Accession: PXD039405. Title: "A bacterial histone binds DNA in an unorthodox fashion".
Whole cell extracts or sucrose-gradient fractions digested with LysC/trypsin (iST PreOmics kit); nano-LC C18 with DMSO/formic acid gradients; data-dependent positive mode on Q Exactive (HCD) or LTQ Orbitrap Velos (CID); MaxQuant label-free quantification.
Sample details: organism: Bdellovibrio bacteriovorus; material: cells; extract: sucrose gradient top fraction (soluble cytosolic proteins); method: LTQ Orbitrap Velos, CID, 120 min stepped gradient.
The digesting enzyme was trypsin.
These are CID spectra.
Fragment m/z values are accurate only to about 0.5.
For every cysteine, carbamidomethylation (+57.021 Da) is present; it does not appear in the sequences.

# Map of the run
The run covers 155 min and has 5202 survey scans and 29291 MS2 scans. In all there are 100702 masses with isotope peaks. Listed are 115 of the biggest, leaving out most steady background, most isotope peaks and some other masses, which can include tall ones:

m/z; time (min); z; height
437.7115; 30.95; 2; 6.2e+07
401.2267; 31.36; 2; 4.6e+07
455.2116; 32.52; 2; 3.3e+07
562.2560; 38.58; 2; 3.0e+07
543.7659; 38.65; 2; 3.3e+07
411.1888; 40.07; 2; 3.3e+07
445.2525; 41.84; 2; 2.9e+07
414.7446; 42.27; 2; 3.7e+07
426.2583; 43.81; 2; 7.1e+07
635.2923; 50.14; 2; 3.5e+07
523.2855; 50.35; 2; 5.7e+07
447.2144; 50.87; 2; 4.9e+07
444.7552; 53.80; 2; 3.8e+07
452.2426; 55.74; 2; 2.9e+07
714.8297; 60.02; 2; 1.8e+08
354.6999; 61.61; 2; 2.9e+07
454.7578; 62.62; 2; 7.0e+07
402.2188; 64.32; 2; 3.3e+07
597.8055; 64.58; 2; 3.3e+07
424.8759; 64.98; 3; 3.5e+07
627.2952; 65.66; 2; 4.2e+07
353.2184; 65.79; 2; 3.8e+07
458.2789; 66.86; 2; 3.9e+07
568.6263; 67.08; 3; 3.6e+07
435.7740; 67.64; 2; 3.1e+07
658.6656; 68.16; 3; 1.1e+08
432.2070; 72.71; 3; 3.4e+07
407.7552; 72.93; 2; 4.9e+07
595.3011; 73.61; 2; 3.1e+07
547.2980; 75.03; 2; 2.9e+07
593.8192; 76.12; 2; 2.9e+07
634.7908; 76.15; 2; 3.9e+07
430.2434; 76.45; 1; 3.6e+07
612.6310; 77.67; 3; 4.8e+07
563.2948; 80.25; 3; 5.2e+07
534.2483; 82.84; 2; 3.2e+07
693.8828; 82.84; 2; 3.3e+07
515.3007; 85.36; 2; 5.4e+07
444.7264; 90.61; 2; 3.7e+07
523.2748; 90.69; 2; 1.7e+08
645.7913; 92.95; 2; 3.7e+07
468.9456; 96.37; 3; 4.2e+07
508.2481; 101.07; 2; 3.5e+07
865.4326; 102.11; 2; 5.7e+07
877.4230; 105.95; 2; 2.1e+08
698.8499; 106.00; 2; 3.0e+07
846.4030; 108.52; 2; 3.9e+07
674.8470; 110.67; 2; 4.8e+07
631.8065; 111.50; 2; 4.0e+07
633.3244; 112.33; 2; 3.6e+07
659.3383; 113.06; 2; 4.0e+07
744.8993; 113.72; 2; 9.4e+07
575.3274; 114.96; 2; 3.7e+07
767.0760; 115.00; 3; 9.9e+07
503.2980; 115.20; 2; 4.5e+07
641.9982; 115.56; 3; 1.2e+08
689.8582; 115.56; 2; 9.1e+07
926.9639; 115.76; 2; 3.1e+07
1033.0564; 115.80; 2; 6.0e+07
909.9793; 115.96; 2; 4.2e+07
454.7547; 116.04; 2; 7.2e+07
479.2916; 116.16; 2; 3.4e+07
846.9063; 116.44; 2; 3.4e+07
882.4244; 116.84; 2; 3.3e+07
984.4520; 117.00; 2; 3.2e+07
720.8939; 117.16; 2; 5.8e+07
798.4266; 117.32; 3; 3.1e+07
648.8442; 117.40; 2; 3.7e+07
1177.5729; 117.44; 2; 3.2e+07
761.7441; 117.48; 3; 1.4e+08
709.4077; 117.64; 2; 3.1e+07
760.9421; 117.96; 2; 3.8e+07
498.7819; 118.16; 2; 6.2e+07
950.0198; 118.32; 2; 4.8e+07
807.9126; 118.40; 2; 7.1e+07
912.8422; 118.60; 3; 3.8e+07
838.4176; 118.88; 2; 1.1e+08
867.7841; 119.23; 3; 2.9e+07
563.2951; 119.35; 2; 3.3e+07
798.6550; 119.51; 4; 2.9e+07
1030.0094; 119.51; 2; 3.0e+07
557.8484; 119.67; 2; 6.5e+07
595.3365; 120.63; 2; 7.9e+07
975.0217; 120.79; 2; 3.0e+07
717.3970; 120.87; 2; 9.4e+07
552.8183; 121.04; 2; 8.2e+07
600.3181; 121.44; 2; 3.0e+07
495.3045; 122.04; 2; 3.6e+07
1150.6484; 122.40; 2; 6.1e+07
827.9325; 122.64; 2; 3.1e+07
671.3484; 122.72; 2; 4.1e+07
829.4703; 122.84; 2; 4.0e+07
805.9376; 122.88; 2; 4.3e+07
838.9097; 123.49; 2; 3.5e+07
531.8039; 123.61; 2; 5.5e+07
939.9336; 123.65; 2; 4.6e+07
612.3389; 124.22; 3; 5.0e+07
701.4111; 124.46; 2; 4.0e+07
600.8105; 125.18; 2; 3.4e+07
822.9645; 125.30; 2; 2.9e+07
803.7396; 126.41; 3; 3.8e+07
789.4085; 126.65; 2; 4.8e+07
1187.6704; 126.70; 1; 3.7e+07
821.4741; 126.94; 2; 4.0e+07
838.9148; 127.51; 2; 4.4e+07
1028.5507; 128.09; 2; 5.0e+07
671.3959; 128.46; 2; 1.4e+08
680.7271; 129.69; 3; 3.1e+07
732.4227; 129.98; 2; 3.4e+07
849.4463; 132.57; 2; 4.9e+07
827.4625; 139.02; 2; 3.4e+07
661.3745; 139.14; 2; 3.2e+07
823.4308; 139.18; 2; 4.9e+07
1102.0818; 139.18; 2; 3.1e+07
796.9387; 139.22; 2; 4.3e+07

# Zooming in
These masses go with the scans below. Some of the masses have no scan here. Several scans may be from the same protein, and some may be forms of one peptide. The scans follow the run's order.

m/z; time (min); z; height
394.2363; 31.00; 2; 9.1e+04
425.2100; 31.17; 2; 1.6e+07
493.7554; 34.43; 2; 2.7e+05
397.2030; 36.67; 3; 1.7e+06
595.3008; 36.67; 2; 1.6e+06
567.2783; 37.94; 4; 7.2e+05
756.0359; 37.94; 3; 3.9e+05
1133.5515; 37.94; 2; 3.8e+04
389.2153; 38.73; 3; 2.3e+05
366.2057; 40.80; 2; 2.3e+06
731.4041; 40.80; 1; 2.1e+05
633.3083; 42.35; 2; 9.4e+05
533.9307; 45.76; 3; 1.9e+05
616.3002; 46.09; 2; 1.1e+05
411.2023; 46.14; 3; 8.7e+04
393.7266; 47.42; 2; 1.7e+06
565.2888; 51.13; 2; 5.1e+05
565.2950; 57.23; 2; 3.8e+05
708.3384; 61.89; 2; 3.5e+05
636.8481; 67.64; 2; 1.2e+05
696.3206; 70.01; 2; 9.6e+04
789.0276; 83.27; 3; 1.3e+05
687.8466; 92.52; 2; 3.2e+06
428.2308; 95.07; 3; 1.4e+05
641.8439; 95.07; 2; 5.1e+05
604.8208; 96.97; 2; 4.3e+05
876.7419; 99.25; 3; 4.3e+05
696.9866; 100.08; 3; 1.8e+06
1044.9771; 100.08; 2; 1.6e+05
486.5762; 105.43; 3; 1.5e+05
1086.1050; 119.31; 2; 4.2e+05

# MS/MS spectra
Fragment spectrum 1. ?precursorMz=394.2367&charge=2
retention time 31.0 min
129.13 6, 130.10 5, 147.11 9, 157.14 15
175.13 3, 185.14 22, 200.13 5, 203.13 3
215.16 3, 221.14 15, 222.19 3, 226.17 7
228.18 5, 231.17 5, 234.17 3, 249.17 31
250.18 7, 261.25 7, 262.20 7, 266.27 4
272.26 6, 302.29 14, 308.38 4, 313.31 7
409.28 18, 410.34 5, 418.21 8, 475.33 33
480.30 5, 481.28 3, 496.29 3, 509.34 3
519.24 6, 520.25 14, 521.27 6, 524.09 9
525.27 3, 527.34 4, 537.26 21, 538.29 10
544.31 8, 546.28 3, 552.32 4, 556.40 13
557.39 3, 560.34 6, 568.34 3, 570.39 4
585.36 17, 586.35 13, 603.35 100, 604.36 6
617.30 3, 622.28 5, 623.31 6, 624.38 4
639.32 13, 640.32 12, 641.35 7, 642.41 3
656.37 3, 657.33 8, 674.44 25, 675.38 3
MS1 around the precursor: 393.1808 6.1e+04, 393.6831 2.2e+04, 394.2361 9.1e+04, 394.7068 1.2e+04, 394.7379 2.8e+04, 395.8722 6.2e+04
Explained peaks:
- 147.11: y1 +K
- 261.25: y2 +N
- 475.33: y4 +TL
- 603.35: y5 +Q
- 302.29: y5^2
- 674.44: y6 +A
- 185.14: b2 +LA
- 313.31: b3 +Q
- 527.34: b5 +TL
- 129.13: y1-H2O
- 585.36: y5-H2O
- 656.37: y6-H2O
- 657.33: y6-NH3
- 509.34: b5-H2O
- 623.31: b6-H2O
- 157.14: a2
- 604.36: y5 isotope
- 675.38: y6 isotope
Suggested sequence: LAQTLNK
Match confidence: 75%
From: Phosphoribosylformylglycinamidine cyclo-ligase (purM, Q6MIZ3), if the peptide is right

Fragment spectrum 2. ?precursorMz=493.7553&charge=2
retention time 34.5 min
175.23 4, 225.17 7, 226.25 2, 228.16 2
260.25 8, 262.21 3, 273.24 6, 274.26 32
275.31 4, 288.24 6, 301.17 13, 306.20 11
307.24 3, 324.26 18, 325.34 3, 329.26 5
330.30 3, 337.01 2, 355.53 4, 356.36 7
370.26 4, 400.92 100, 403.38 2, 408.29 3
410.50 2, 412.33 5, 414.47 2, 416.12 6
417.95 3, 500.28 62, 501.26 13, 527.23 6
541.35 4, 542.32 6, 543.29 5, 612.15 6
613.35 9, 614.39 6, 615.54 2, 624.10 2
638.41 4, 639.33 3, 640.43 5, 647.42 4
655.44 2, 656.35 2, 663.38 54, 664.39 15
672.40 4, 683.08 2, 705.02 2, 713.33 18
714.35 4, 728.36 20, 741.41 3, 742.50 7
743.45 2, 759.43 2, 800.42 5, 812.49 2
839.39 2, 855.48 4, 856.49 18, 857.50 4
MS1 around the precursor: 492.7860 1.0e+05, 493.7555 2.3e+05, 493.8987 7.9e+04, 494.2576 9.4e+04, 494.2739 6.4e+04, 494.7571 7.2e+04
Explained peaks:
- 175.23: y1 +R
- 274.26: y2 +V
- 403.38: y3 +E
- 500.28: y4 +P
- 663.38: y5 +Y
- 800.42: y6 +H
- 400.92: y6^2
- 324.26: b3 +VSH
- 713.33: b6 +YPE
- 812.49: b7 +V
- 306.20: b3-H2O
- 501.26: y4 isotope
- 664.39: y5 isotope
- 714.35: b6 isotope
Suggested sequence: VSHYPEVR
Match confidence: 99%
From: Cytidylate kinase (cmk, Q6MP09)

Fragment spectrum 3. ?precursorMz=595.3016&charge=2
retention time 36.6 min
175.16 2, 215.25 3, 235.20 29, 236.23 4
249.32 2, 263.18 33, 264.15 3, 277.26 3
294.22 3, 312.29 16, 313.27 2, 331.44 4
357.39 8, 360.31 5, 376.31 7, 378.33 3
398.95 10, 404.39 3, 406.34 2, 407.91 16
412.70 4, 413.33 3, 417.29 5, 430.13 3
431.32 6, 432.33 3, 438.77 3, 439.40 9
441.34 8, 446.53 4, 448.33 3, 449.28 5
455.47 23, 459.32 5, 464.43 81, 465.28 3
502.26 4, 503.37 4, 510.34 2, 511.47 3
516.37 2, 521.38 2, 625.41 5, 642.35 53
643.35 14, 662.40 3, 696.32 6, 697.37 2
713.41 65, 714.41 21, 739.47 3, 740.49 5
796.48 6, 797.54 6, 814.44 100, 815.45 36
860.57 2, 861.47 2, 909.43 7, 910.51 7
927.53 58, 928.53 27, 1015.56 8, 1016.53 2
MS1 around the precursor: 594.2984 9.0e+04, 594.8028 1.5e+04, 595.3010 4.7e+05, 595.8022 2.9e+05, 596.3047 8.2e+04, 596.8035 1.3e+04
Explained peaks:
- 175.16: y1 +R
- 312.29: y2 +H
- 441.34: y3 +E
- 642.35: y5 +NS
- 713.41: y6 +A
- 814.44: y7 +T
- 407.91: y7^2
- 927.53: y8 +L
- 464.43: y8^2
- 263.18: b2 +VY
- 376.31: b3 +L
- 662.40: b6 +TAN
- 1015.56: b9 +SEH
- 294.22: y2-H2O
- 510.34: y4-H2O
- 625.41: y5-NH3
- 796.48: y7-H2O
- 398.95: y7-H2O^2
- 909.43: y8-H2O
- 455.47: y8-H2O^2
- 459.32: b4-H2O
- 860.57: b8-H2O
- 861.47: b8-NH3
- 235.20: a2
- 449.28: a4
- 643.35: y5 isotope
- 714.41: y6 isotope
- 815.45: y7 isotope
- 928.53: y8 isotope
- 1016.53: b9 isotope
Suggested sequence: VYLTANSEHR
Match confidence: 99%
From: Cytidylate kinase (cmk, Q6MP09)

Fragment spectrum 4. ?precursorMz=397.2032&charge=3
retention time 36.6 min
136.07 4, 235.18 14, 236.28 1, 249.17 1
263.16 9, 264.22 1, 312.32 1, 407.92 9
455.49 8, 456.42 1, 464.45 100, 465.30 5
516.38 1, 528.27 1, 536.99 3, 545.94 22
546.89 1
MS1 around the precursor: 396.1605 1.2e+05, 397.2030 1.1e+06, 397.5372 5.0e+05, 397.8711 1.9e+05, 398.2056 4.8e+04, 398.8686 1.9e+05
The same neutral mass as scan 3, at another charge and at about the same time. The peaks in common include that scan's b2, y7^2 and y8^2.
Explained peaks:
- 407.92: y7^2
- 464.45: y8^2 +L
- 545.94: y9^2 +Y
- 263.16: b2 +VY
- 455.49: y8-H2O^2
- 536.99: y9-H2O^2
- 235.18: a2
- 136.07: imm. Y
Suggested sequence: VYLTANSEHR
Match confidence: 99%
From: Cytidylate kinase (cmk, Q6MP09)

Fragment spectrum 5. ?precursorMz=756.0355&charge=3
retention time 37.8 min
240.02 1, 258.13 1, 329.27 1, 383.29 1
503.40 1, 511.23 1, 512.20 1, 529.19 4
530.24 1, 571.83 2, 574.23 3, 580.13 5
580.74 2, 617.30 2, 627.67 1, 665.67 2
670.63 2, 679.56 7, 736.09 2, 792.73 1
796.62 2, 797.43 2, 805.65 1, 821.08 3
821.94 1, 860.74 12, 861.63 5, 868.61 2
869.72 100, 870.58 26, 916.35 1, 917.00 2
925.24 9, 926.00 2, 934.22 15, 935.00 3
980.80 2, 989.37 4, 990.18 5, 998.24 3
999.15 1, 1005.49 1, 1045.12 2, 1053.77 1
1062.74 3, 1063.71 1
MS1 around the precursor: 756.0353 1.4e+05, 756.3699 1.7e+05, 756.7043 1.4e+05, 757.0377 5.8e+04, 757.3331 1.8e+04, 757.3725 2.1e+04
Explained peaks:
- 679.56: y13^2
- 821.08: y16^2 +GIL
- 869.72: y17^2 +P
- 580.13: y17^3
- 934.22: y18^2 +E
- 998.24: y19^2 +Q
- 1062.74: y20^2 +E
- 529.19: b5
- 796.62: b8 +PGI
- 860.74: y17-H2O^2
- 925.24: y18-H2O^2
- 530.24: b5 isotope
Suggested sequence: AAEQEPGILSQHHASGPGNTHK
Match confidence: 99%
From: Hydroxymethylbilane synthase (hemC, Q6MHU0)

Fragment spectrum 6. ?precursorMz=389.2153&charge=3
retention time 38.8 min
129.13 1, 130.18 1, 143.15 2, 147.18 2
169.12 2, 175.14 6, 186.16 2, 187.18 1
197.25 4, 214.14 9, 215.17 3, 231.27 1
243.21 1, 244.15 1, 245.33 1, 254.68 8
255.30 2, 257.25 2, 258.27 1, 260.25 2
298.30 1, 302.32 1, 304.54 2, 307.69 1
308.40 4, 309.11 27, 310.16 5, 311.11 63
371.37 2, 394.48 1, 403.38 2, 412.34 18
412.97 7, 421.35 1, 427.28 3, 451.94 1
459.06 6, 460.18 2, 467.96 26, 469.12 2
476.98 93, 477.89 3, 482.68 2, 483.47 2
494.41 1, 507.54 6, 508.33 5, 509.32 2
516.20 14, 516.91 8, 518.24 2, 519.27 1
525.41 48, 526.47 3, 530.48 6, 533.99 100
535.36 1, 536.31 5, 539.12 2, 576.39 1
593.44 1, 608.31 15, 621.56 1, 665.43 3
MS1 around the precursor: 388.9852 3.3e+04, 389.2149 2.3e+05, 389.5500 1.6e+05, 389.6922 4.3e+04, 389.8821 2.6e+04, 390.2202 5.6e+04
Explained peaks:
- 175.14: y1 +R
- 371.37: y3 +PV
- 254.68: y4^2 +H
- 311.11: y5^2 +L
- 412.34: y7^2 +TT
- 476.98: y8^2 +E
- 533.99: y9^2 +N
- 214.14: b2 +VN
- 467.96: y8-H2O^2
- 427.28: b4-NH3
Suggested sequence: VNETTLHPVR
Match confidence: 99%
From: peptidylprolyl isomerase (prsA, Q6MR41)

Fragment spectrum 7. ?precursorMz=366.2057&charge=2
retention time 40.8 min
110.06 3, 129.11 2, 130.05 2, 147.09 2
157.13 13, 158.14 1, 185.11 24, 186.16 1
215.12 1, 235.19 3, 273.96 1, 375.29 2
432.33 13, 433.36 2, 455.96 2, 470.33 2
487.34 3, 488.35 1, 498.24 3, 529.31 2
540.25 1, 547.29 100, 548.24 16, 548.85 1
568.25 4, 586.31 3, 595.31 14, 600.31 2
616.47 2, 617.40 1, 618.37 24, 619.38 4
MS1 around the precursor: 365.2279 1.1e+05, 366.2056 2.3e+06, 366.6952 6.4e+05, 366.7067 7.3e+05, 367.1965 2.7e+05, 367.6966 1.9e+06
Explained peaks:
- 375.29: y3 +LSR
- 432.33: y4 +G
- 547.29: y5 +D
- 618.37: y6 +A
- 185.11: b2 +IA
- 470.33: b5 +DGL
- 600.31: y6-H2O
- 157.13: a2 or y1-H2O
- 433.36: y4 isotope
- 548.24: y5 isotope
- 619.38: y6 isotope
Suggested sequence: IADGLSR
Match confidence: 99%
From: Probable DNA-binding stress protein (Bd1236, Q6MNL2)

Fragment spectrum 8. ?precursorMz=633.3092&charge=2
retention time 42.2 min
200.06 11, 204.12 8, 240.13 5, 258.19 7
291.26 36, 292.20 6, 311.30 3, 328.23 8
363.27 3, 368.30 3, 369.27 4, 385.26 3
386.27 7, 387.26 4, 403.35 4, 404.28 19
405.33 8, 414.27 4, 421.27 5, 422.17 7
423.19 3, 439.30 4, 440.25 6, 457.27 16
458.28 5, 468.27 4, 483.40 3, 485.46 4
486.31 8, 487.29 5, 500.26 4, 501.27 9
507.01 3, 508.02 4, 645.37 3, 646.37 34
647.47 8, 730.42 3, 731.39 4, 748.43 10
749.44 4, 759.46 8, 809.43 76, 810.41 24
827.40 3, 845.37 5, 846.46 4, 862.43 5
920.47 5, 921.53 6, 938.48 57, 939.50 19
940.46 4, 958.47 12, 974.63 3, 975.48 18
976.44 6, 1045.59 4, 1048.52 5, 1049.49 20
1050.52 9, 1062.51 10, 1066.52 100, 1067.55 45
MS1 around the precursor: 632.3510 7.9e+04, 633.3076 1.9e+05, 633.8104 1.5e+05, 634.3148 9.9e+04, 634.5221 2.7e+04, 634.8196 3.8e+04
Explained peaks:
- 204.12: y2 +GK
- 291.26: y3 +S
- 404.28: y4 +L
- 646.37: y6 +QN
- 809.43: y7 +Y
- 938.48: y8 +E
- 1066.52: y9 +Q
- 200.06: b2 +AQ
- 328.23: b3 +Q
- 457.27: b4 +E
- 748.43: b6 +YQ
- 862.43: b7 +N
- 975.48: b8 +L
- 1062.51: b9 +S
- 386.27: y4-H2O
- 500.26: y5-H2O
- 501.27: y5-NH3
- 920.47: y8-H2O
- 921.53: y8-NH3
- 1048.52: y9-H2O
- 1049.49: y9-NH3
- 311.30: b3-NH3
- 439.30: b4-H2O
- 440.25: b4-NH3
- 730.42: b6-H2O
- 731.39: b6-NH3
- 845.37: b7-NH3
- 958.47: b8-NH3
- 458.28: b4 isotope
- 647.47: y6 isotope
- 749.44: b6 isotope
- 810.41: y7 isotope
- 939.50: y8 isotope
- 976.44: b8 isotope
- 1050.52: y9-NH3 isotope
- 1067.55: y9 isotope
Suggested sequence: AQQEYQNLSGK
Match confidence: 99%
From: Hydroxymethylbilane synthase (hemC, Q6MHU0)

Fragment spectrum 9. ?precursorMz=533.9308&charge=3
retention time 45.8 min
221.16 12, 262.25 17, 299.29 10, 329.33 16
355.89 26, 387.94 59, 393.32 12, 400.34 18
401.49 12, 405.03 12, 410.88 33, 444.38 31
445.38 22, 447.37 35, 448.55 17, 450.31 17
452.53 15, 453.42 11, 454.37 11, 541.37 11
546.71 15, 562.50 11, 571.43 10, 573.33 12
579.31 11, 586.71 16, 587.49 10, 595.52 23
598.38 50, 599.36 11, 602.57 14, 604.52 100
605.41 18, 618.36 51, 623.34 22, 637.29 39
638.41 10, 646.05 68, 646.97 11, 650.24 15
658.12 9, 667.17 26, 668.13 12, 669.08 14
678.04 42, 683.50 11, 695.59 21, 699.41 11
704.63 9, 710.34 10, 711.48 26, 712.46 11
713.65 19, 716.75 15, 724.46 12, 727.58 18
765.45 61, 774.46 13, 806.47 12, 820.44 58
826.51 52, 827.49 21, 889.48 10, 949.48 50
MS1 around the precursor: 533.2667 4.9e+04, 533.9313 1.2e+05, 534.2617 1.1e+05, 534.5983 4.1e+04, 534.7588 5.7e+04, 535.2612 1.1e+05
Explained peaks:
- 393.32: y3 +M(ox)VK
- 637.29: y5 +ED
- 774.46: y6 +H
- 387.94: y6^2
- 889.48: y7 +D
- 299.29: b3 +RAA
- 541.37: b5 +EL
- 598.38: b6 +G
- 711.48: b7 +L
- 826.51: b8 +D
- 604.52: b11^2 +HED
- 678.04: b12^2 +M(ox)
- 727.58: b13^2 +V
- 599.36: b6 isotope
- 638.41: y5 isotope
- 712.46: b7 isotope
- 827.49: b8 isotope
Suggested sequence: RAAELGLDHEDM(ox)VK
Match confidence: 99%
From: Cytidylate kinase (cmk, Q6MP09)

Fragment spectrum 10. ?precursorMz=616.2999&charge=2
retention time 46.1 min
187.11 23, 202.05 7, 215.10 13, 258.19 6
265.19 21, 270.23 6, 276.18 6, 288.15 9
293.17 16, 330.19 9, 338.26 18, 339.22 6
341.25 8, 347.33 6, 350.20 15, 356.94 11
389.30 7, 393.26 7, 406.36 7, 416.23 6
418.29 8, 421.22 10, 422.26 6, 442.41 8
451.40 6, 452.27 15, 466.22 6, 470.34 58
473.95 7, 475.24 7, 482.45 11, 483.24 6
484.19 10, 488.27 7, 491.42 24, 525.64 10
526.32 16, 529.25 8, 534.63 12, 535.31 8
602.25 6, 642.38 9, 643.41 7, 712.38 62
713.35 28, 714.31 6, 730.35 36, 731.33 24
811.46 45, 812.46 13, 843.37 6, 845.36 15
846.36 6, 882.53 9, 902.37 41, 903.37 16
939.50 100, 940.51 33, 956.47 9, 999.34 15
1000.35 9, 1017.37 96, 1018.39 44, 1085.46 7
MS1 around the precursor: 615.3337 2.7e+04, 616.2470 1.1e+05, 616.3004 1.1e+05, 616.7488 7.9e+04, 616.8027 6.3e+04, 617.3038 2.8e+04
Explained peaks:
- 276.18: y2 +EK
- 389.30: y3 +I
- 526.32: y4 +H
- 712.38: y6 +DA
- 356.94: y6^2
- 811.46: y7 +V
- 406.36: y7^2
- 882.53: y8 +A
- 939.50: y9 +G
- 470.34: y9^2
- 293.17: b2 +YE
- 350.20: b3 +G
- 421.22: b4 +A
- 843.37: b8
- 956.47: b9 +I
- 1085.46: b10 +E
- 258.19: y2-H2O
- 265.19: a2
- 393.26: a4
- 713.35: y6 isotope
- 812.46: y7 isotope
- 940.51: y9 isotope
Suggested sequence: YEGAVDAHIEK
Match confidence: 99%
From: Recombinase (Bd2271, Q6MKV6)

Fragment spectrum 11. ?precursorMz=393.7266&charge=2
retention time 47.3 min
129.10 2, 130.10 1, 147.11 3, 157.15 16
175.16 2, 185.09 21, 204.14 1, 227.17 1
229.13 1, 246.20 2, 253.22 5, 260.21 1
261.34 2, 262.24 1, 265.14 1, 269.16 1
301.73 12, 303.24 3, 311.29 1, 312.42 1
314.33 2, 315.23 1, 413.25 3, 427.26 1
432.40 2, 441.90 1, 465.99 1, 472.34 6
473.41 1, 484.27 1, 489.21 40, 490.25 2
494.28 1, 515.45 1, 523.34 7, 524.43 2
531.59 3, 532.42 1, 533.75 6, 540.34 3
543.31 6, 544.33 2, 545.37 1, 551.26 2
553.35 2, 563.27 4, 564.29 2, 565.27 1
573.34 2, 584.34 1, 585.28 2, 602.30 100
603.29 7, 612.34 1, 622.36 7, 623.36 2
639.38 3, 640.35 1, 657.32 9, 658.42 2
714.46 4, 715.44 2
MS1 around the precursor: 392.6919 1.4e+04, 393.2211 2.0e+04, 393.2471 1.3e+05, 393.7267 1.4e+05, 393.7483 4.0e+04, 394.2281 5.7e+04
Explained peaks:
- 303.24: y2 +QR
- 489.21: y4 +DA
- 602.30: y5 +L
- 301.73: y5^2
- 185.09: b2 +AL
- 413.25: b4 +LD
- 585.28: y5-NH3
- 157.15: a2
- 490.25: y4 isotope
- 603.29: y5 isotope
Suggested sequence: ALLDAQR
Match confidence: 50%
Other candidates: AILEGQR (50%)
Different peptides fit this precursor.
From: Cytidylate kinase (cmk, Q6MP09), if the peptide is right

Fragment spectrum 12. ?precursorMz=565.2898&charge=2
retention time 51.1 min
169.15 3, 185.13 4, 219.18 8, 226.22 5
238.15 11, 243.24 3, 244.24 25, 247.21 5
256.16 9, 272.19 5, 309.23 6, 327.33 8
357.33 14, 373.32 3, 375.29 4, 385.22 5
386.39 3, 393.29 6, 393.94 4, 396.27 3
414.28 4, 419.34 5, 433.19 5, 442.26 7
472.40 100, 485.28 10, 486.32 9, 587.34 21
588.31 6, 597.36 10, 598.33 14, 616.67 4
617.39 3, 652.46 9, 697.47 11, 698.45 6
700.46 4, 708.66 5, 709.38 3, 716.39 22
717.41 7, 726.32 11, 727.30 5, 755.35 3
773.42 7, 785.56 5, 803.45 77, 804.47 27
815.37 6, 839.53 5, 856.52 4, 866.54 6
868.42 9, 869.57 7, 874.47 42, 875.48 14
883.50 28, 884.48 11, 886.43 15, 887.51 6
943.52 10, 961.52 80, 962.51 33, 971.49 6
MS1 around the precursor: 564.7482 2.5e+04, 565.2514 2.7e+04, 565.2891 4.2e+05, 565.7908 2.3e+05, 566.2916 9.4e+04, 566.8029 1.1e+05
Explained peaks:
- 244.24: y2 +PK
- 357.33: y3 +L
- 486.32: y4 +E
- 587.34: y5 +T
- 716.39: y6 +E
- 803.45: y7 +S
- 874.47: y8 +A
- 961.52: y9 +S
- 169.15: b2 +AP
- 256.16: b3 +S
- 327.33: b4 +A
- 414.28: b5 +S
- 773.42: b8 +ETE
- 886.43: b9 +L
- 226.22: y2-H2O
- 856.52: y8-H2O
- 943.52: y9-H2O
- 472.40: y9-H2O^2
- 238.15: b3-H2O
- 309.23: b4-H2O
- 396.27: b5-H2O
- 755.35: b8-H2O
- 868.42: b9-H2O
- 588.31: y5 isotope
- 717.41: y6 isotope
- 804.47: y7 isotope
- 875.48: y8 isotope
- 887.51: b9 isotope
- 962.51: y9 isotope
Suggested sequence: APSASETELPK
Match confidence: 99%
From: Lipoprotein (Bd1913, Q6MLU2)

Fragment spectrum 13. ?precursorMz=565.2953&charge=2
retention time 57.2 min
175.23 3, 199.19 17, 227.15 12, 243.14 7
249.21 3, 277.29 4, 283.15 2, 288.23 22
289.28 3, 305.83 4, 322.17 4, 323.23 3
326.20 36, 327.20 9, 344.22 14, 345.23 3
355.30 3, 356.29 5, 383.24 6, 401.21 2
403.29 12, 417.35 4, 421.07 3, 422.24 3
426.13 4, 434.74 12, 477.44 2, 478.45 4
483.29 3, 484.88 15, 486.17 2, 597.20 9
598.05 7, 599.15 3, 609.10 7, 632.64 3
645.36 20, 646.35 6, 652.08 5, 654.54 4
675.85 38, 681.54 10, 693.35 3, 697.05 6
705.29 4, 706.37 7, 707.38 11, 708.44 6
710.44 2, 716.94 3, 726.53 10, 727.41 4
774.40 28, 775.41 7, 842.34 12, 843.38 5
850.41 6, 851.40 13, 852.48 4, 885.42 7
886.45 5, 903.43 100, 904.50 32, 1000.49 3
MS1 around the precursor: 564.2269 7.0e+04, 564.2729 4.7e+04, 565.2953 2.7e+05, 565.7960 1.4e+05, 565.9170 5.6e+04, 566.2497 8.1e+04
Explained peaks:
- 175.23: y1 +R
- 288.23: y2 +L
- 403.29: y3 +D
- 645.36: y5 +NQ
- 774.40: y6 +E
- 903.43: y7 +E
- 227.15: b2 +LI
- 356.29: b3 +E
- 727.41: b6 +ENQ
- 842.34: b7 +D
- 885.42: y7-H2O
- 710.44: b6-NH3
- 199.19: a2
- 646.35: y5 isotope
- 775.41: y6 isotope
- 843.38: b7 isotope
- 904.50: y7 isotope
Suggested sequence: LIEENQDLR
Match confidence: 99%
From: Recombinase (Bd2271, Q6MKV6)

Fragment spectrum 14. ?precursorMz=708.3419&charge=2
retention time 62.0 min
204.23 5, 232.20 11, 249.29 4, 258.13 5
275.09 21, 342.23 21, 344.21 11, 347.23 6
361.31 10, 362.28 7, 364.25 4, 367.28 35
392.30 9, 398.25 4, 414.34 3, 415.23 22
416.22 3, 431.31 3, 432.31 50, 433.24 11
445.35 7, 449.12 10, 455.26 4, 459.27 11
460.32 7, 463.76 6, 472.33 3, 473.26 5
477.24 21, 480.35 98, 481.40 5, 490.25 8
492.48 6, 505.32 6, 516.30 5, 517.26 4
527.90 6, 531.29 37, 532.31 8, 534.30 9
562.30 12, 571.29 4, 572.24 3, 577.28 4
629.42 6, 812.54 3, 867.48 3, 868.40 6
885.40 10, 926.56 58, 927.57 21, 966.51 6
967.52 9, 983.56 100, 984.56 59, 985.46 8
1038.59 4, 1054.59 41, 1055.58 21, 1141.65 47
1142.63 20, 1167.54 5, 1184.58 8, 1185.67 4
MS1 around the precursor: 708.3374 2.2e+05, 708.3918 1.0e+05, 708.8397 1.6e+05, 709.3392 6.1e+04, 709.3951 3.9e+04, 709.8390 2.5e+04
Explained peaks:
- 232.20: y2 +GR
- 361.31: y3 +E
- 432.31: y4 +A
- 531.29: y5 +V
- 926.56: y9
- 463.76: y9^2
- 983.56: y10 +G
- 492.48: y10^2
- 1054.59: y11 +A
- 527.90: y11^2
- 1141.65: y12 +S
- 275.09: b2 +NC
- 433.24: b4 +SA
- 490.25: b5 +G
- 885.40: b9
- 1055.58: b11 +VA
- 1184.58: b12 +E
- 414.34: y4-H2O
- 342.23: y7-H2O^2
- 812.54: y8-NH3
- 562.30: y12-H2O^2
- 258.13: b2-NH3
- 472.33: b5-H2O
- 473.26: b5-NH3
- 867.48: b9-H2O
- 868.40: b9-NH3
- 967.52: b10-NH3
- 1038.59: b11-NH3
- 1167.54: b12-NH3
- 344.21: y3-NH3 or b3-H2O
- 415.23: b4-H2O or y4-NH3
- 532.31: y5 isotope
- 927.57: y9 isotope
- 1142.63: y12 isotope
- 1185.67: b12 isotope
Suggested sequence: NCSAGPQGLVAEGR
Match confidence: 90%
From: Cytidylate kinase (cmk, Q6MP09)

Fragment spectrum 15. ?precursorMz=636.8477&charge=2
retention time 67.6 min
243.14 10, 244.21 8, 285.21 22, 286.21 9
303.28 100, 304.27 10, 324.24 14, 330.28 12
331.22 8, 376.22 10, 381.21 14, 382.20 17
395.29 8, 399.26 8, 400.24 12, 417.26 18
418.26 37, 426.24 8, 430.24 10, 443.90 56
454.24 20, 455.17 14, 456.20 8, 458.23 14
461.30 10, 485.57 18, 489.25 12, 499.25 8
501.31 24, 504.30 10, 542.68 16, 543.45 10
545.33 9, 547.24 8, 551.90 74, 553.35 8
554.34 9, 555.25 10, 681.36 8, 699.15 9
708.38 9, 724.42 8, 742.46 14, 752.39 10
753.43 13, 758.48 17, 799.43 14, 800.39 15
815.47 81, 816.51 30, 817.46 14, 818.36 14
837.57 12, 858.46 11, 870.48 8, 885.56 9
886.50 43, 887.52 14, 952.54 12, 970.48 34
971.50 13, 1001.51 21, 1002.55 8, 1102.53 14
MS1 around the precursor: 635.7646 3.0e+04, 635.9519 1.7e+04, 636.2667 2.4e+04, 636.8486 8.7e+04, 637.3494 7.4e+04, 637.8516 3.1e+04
Explained peaks:
- 303.28: y2 +KR
- 418.26: y3 +D
- 758.48: y6 +QVL
- 815.47: y7 +G
- 886.50: y8 +A
- 443.90: y8^2
- 1001.51: y9 +D
- 501.31: y9^2
- 1102.53: y10 +T
- 551.90: y10^2
- 458.23: b5
- 742.46: b8 +GQV
- 970.48: b10 +LD
- 285.21: y2-H2O
- 400.24: y3-H2O
- 724.42: b8-H2O
- 952.54: b10-H2O
- 430.24: a5
- 816.51: y7 isotope
- 887.52: y8 isotope
- 971.50: b10 isotope
- 1002.55: y9 isotope
Suggested sequence: GLTDAGQVLDKR
Match confidence: 99%
From: Hydroxymethylbilane synthase (hemC, Q6MHU0)

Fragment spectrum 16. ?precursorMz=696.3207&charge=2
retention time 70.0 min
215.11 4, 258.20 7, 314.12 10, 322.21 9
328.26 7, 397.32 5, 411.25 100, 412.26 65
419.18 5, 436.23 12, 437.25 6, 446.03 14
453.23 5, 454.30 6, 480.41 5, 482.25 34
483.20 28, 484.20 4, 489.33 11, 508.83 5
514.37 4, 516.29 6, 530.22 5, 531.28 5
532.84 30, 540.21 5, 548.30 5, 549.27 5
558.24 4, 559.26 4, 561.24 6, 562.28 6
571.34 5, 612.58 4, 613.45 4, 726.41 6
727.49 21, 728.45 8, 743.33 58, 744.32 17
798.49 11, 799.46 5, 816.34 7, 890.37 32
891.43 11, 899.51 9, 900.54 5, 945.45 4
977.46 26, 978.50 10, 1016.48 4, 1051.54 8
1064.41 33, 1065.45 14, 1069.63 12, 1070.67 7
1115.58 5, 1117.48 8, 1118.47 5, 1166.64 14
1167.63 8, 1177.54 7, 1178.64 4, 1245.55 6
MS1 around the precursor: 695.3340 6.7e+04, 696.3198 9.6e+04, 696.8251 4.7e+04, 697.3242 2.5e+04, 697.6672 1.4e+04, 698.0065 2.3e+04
Explained peaks:
- 412.26: y3 +HQK
- 743.33: y7
- 890.37: y8 +F
- 446.03: y8^2
- 977.46: y9 +S
- 489.33: y9^2
- 1064.41: y10 +S
- 532.84: y10^2
- 1177.54: y11 +L
- 215.11: b2 +DV
- 328.26: b3 +L
- 1117.48: b11
- 1245.55: b12 +Q
- 258.20: y2-NH3
- 397.32: b4-H2O
- 744.32: y7 isotope
- 891.43: y8 isotope
- 978.50: y9 isotope
- 1065.45: y10 isotope
- 1118.47: b11 isotope
- 1178.64: y11 isotope
Suggested sequence: DVLSSFGGGCHQK
Match confidence: 95%
From: Hydroxymethylbilane synthase (hemC, Q6MHU0)

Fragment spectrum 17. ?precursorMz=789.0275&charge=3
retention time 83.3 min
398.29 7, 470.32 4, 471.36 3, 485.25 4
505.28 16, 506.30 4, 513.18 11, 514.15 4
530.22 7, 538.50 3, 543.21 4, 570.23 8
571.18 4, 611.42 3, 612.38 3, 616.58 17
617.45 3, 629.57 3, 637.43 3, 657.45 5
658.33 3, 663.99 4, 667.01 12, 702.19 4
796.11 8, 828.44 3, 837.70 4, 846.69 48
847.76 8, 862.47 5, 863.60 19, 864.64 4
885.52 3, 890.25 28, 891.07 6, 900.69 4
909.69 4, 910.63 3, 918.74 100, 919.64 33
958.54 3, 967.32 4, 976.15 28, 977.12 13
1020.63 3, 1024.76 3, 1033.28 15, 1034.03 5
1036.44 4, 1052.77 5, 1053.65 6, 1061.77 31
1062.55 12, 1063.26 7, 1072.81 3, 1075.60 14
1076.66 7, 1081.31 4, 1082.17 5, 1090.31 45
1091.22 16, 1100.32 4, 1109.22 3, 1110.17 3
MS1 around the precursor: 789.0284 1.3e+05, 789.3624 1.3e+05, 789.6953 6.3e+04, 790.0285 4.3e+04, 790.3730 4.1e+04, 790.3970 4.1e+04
Explained peaks:
- 505.28: y4
- 863.60: y8
- 1075.60: y10 +PD
- 616.58: y11^2 +R
- 667.01: y12^2 +T
- 796.11: y14^2 +EE
- 846.69: y15^2 +T
- 890.25: y16^2 +S
- 918.74: y17^2 +G
- 976.15: y18^2 +D
- 1061.77: y20^2 +GN
- 1090.31: y21^2 +G
- 530.22: b5
- 1036.44: b20^2
- 513.18: b5-NH3
- 570.23: b6-NH3
- 1033.28: y19^2 or b10
- 506.30: y4 isotope
- 514.15: b5-NH3 isotope
- 864.64: y8 isotope
- 1076.66: y10 isotope
Suggested sequence: WGGNDGSTEETRPDSVTAPNFK
Match confidence: 99%
From: Lipoprotein (Bd1248, Q6MNK3)

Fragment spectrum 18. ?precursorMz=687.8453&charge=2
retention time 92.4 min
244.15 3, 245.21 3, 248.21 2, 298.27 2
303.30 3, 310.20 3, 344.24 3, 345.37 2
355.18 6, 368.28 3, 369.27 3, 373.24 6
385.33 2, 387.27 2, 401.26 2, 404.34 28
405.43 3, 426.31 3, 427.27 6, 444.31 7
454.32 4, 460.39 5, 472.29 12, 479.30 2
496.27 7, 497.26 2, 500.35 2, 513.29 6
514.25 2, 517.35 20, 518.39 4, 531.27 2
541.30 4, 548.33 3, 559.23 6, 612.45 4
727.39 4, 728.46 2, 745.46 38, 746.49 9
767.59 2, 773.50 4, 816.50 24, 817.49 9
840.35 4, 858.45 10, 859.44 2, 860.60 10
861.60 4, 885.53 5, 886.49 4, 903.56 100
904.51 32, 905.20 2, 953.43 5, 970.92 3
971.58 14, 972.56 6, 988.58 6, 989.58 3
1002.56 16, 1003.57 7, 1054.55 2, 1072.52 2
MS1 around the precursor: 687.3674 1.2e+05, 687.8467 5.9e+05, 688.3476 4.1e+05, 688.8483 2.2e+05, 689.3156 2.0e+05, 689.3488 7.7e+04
Explained peaks:
- 303.30: y2 +QR
- 404.34: y3 +T
- 517.35: y4 +L
- 745.46: y6 +DL
- 816.50: y7 +A
- 903.56: y8 +S
- 1002.56: y9 +V
- 244.15: b3 +AGD
- 373.24: b4 +E
- 472.29: b5 +V
- 559.23: b6 +S
- 858.45: b9 +ADL
- 971.58: b10 +L
- 1072.52: b11 +T
- 387.27: y3-NH3
- 500.35: y4-NH3
- 885.53: y8-H2O
- 355.18: b4-H2O
- 454.32: b5-H2O
- 541.30: b6-H2O
- 840.35: b9-H2O
- 953.43: b10-H2O
- 1054.55: b11-H2O
- 444.31: a5
- 405.43: y3 isotope
- 518.39: y4 isotope
- 746.49: y6 isotope
- 817.49: y7 isotope
- 859.44: b9 isotope
- 904.51: y8 isotope
- 972.56: b10 isotope
- 1003.57: y9 isotope
Suggested sequence: AGDEVSADLLTQR
Match confidence: 99%
From: Probable DNA-binding stress protein (Bd1236, Q6MNL2)

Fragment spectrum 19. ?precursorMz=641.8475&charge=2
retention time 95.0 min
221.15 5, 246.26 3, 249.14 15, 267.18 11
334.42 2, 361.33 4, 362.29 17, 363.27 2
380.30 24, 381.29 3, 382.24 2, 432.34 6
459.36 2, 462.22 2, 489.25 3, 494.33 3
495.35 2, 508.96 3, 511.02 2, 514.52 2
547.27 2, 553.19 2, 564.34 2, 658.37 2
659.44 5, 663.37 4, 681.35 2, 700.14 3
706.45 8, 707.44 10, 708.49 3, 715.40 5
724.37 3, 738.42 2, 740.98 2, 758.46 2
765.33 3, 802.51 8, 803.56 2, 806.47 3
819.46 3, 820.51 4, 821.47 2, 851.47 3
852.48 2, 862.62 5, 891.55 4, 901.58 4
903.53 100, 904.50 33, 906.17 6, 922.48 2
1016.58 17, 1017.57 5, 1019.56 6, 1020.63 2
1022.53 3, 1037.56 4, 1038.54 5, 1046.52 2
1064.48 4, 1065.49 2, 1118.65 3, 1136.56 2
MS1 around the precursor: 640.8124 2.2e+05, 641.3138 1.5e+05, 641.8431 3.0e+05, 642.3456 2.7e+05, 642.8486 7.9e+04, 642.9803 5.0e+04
Explained peaks:
- 246.26: y2 +VK
- 361.33: y3 +D
- 489.25: y4 +Q
- 659.44: y6 +GL
- 806.47: y7 +F
- 903.53: y8 +P
- 1016.58: y9 +L
- 508.96: y9^2
- 267.18: b2 +EH
- 380.30: b3 +L
- 681.35: b6 +PFG
- 922.48: b8 +LQ
- 1037.56: b9 +D
- 249.14: b2-H2O
- 362.29: b3-H2O
- 459.36: b4-H2O
- 663.37: b6-H2O
- 1019.56: b9-H2O
- 1118.65: b10-H2O
- 363.27: b3-H2O isotope
- 381.29: b3 isotope
- 904.50: y8 isotope
- 1017.57: y9 isotope
Suggested sequence: EHLPFGLQDVK
Match confidence: 90%
From: Hydroxymethylbilane synthase (hemC, Q6MHU0)

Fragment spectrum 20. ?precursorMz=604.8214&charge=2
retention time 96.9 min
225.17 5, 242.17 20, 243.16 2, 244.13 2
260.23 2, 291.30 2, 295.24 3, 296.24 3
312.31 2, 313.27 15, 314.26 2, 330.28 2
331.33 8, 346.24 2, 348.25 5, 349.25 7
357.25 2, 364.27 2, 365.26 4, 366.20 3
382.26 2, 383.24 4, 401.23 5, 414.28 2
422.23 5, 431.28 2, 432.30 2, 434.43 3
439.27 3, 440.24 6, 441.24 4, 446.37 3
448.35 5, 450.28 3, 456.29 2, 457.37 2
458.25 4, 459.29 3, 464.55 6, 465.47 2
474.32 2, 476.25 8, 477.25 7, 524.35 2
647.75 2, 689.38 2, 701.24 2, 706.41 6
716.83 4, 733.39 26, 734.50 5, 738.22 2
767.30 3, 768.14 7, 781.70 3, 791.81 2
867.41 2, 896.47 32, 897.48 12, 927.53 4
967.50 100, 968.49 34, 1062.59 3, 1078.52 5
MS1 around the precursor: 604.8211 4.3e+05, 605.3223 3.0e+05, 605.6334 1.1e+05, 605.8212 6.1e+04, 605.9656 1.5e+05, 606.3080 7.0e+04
Explained peaks:
- 260.23: y2 +LK
- 331.33: y3 +A
- 446.37: y4 +D
- 733.39: y7 +MVG
- 896.47: y8 +Y
- 967.50: y9 +A
- 242.17: b2 +LQ
- 476.25: b4 +AY
- 706.41: b6 +MV
- 1062.59: b10
- 1078.52: y10-NH3
- 225.17: b2-NH3
- 295.24: b3-H2O
- 296.24: b3-NH3
- 458.25: b4-H2O
- 689.38: b6-NH3
- 448.35: a4
- 313.27: b3 or y3-H2O
- 734.50: y7 isotope
- 897.48: y8 isotope
- 968.49: y9 isotope
Suggested sequence: LQAYMVGDALK
Match confidence: 99%
From: Hydroxymethylbilane synthase (hemC, Q6MHU0)

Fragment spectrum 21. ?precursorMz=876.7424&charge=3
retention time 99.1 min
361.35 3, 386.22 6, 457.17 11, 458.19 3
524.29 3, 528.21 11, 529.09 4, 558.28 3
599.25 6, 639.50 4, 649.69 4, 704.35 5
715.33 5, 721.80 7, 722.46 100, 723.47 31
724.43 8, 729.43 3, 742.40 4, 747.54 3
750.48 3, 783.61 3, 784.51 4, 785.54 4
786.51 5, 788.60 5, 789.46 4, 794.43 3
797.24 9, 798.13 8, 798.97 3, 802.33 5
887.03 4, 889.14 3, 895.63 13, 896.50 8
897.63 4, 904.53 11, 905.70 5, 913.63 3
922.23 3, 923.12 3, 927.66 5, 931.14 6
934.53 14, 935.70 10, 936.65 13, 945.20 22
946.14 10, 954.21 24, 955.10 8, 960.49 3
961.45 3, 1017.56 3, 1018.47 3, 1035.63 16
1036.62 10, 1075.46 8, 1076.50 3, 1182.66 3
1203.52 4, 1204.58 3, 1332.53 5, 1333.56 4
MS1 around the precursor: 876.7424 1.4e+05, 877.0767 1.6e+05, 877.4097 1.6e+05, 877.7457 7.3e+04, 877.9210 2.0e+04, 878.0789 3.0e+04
Explained peaks:
- 361.35: y3 +TLK
- 524.29: y4 +Y
- 722.46: y6 +PT
- 934.53: y8 +LV
- 1035.63: y9 +T
- 1182.66: y10 +M(ox)
- 802.33: b7
- 960.49: b9 +AS
- 1075.46: b10 +D
- 1203.52: b11 +Q
- 1332.53: b12 +E
- 797.24: b14^2 +NM(ox)
- 904.53: b16^2 +TL
- 954.21: b17^2 +V
- 1017.56: y9-H2O
- 895.63: b16-H2O^2
- 945.20: b17-H2O^2
- 723.47: y6 isotope
- 935.70: y8 isotope
- 1036.62: y9 isotope
- 1076.50: b10 isotope
- 1204.58: b11 isotope
- 1333.56: b12 isotope
Suggested sequence: LSHEDGYASDQENM(ox)TLVPTYTLK
Match confidence: 99%
From: Hydroxymethylbilane synthase (hemC, Q6MHU0)

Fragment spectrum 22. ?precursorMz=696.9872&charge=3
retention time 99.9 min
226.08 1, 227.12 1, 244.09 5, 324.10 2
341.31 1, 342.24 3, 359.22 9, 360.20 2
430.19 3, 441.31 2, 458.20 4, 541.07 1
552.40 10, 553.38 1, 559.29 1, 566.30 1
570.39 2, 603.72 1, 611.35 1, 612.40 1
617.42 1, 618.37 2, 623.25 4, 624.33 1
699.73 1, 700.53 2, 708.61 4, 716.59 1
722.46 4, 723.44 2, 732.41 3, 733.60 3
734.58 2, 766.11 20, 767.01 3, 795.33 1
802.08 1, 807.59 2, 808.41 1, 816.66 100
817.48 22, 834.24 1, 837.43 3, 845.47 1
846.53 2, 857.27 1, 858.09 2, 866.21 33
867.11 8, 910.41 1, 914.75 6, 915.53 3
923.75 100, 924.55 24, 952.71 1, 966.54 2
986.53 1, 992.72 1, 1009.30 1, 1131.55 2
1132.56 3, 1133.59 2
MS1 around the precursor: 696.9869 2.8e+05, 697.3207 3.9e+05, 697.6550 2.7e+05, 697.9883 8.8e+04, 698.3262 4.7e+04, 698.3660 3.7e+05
Explained peaks:
- 623.25: y6
- 722.46: y7 +V
- 837.43: y8 +D
- 966.54: y9 +E
- 552.40: y10^2 +H
- 708.61: y13^2 +QIA
- 766.11: y14^2 +D
- 816.66: y15^2 +T
- 866.21: y16^2 +V
- 923.75: y17^2 +D
- 244.09: b2 +DQ
- 359.22: b3 +D
- 458.20: b4 +V
- 807.59: y15-H2O^2
- 342.24: b3-NH3
- 360.20: b3 isotope
- 624.33: y6 isotope
- 723.44: y7 isotope
Suggested sequence: DQDVTDQIAHEDVGNFASK
Match confidence: 99%
From: Cytidylate kinase (cmk, Q6MP09)

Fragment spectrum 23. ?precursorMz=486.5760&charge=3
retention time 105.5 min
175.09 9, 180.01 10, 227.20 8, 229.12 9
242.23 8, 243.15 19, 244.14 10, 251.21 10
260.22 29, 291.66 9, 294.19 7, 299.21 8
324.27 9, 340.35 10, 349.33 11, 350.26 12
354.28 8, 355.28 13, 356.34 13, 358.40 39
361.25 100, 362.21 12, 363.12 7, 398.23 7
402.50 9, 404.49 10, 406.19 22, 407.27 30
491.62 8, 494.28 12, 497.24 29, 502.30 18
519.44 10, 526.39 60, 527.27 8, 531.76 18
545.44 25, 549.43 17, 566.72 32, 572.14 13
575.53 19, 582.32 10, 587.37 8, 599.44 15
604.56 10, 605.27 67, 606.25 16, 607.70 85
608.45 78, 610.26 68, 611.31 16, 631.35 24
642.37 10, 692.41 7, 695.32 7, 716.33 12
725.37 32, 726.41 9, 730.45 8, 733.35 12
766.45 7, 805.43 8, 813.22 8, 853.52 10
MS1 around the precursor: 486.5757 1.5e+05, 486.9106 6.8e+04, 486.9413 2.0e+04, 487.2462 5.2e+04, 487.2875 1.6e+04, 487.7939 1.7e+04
Explained peaks:
- 175.09: y1 +R
- 361.25: y2 +W
- 605.27: y4 +ED
- 733.35: y5 +Q
- 604.56: y9^2
- 251.21: b2 +LH
- 350.26: b3 +V
- 497.24: b4 +F
- 610.26: b5 +L
- 725.37: b6 +D
- 853.52: b7 +Q
- 491.62: b8^2 +E
- 549.43: b9^2 +D
- 642.37: b10^2 +W
- 587.37: y4-H2O
- 716.33: y5-NH3
- 354.28: b6-H2O^2
- 362.21: y2 isotope
- 606.25: y4 isotope
- 611.31: b5 isotope
- 726.41: b6 isotope
Suggested sequence: LHVFLDQEDWR
Match confidence: 99%
From: Hydroxymethylbilane synthase (hemC, Q6MHU0)

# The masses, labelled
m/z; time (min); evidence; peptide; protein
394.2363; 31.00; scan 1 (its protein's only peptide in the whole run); LAQTLNK (uncertain); purM, if the peptide is right (rests on one peptide)
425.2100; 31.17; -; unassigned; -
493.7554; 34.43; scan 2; VSHYPEVR; cmk
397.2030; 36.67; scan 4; VYLTANSEHR; cmk
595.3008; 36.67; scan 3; VYLTANSEHR; cmk
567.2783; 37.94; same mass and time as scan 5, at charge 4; AAEQEPGILSQHHASGPGNTHK; hemC
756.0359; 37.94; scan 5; AAEQEPGILSQHHASGPGNTHK; hemC
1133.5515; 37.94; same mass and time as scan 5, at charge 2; AAEQEPGILSQHHASGPGNTHK; hemC
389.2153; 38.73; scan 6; VNETTLHPVR; prsA
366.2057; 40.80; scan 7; IADGLSR; Probable DNA-binding stress protein (Q6MNL2)
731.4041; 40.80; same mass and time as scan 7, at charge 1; IADGLSR; Probable DNA-binding stress protein (Q6MNL2)
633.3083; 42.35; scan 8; AQQEYQNLSGK; hemC
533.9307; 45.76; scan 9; RAAELGLDHEDM(ox)VK; cmk
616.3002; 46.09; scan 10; YEGAVDAHIEK; Recombinase (Q6MKV6)
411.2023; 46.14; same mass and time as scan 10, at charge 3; YEGAVDAHIEK; Recombinase (Q6MKV6)
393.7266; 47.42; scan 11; ALLDAQR (only a guess); cmk, if the peptide is right
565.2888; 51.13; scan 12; APSASETELPK; Lipoprotein (Q6MLU2)
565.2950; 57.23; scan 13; LIEENQDLR; Recombinase (Q6MKV6)
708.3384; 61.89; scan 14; NCSAGPQGLVAEGR; cmk
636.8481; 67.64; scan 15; GLTDAGQVLDKR; hemC
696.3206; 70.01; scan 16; DVLSSFGGGCHQK; hemC
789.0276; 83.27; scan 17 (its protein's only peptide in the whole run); WGGNDGSTEETRPDSVTAPNFK; Lipoprotein (Q6MNK3) (rests on one peptide)
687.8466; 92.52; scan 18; AGDEVSADLLTQR; Probable DNA-binding stress protein (Q6MNL2)
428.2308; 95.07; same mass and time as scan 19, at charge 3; EHLPFGLQDVK; hemC
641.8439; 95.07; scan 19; EHLPFGLQDVK; hemC
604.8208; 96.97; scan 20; LQAYMVGDALK; hemC
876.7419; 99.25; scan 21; LSHEDGYASDQENM(ox)TLVPTYTLK; hemC
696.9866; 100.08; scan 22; DQDVTDQIAHEDVGNFASK; cmk
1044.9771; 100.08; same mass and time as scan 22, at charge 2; DQDVTDQIAHEDVGNFASK; cmk
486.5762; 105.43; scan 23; LHVFLDQEDWR; hemC
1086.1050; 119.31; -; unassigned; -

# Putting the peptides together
- Scans 2, 3, 4, 9, 14 and 22: 5 peptides of Cytidylate kinase (cmk, Q6MP09). These scans cover residues 81-107, 116-129, 143-152 and 156-169 of its 217 residues. Scan 11 may belong here too.
- Scans 5, 8, 15, 16, 19, 20, 21 and 23: 8 peptides of Hydroxymethylbilane synthase (hemC, Q6MHU0). These scans cover residues 15-25, 140-150, 257-269, 287-298, 402-435, 449-470 and 487-497 of its 502 residues.
- Scans 7 and 18: 2 peptides of Probable DNA-binding stress protein (Bd1236, Q6MNL2). These scans cover residues 27-33 and 139-151 of its 167 residues.
- Scans 10 and 13: 2 peptides of Recombinase (Bd2271, Q6MKV6). These scans cover residues 54-64 and 319-327 of its 696 residues.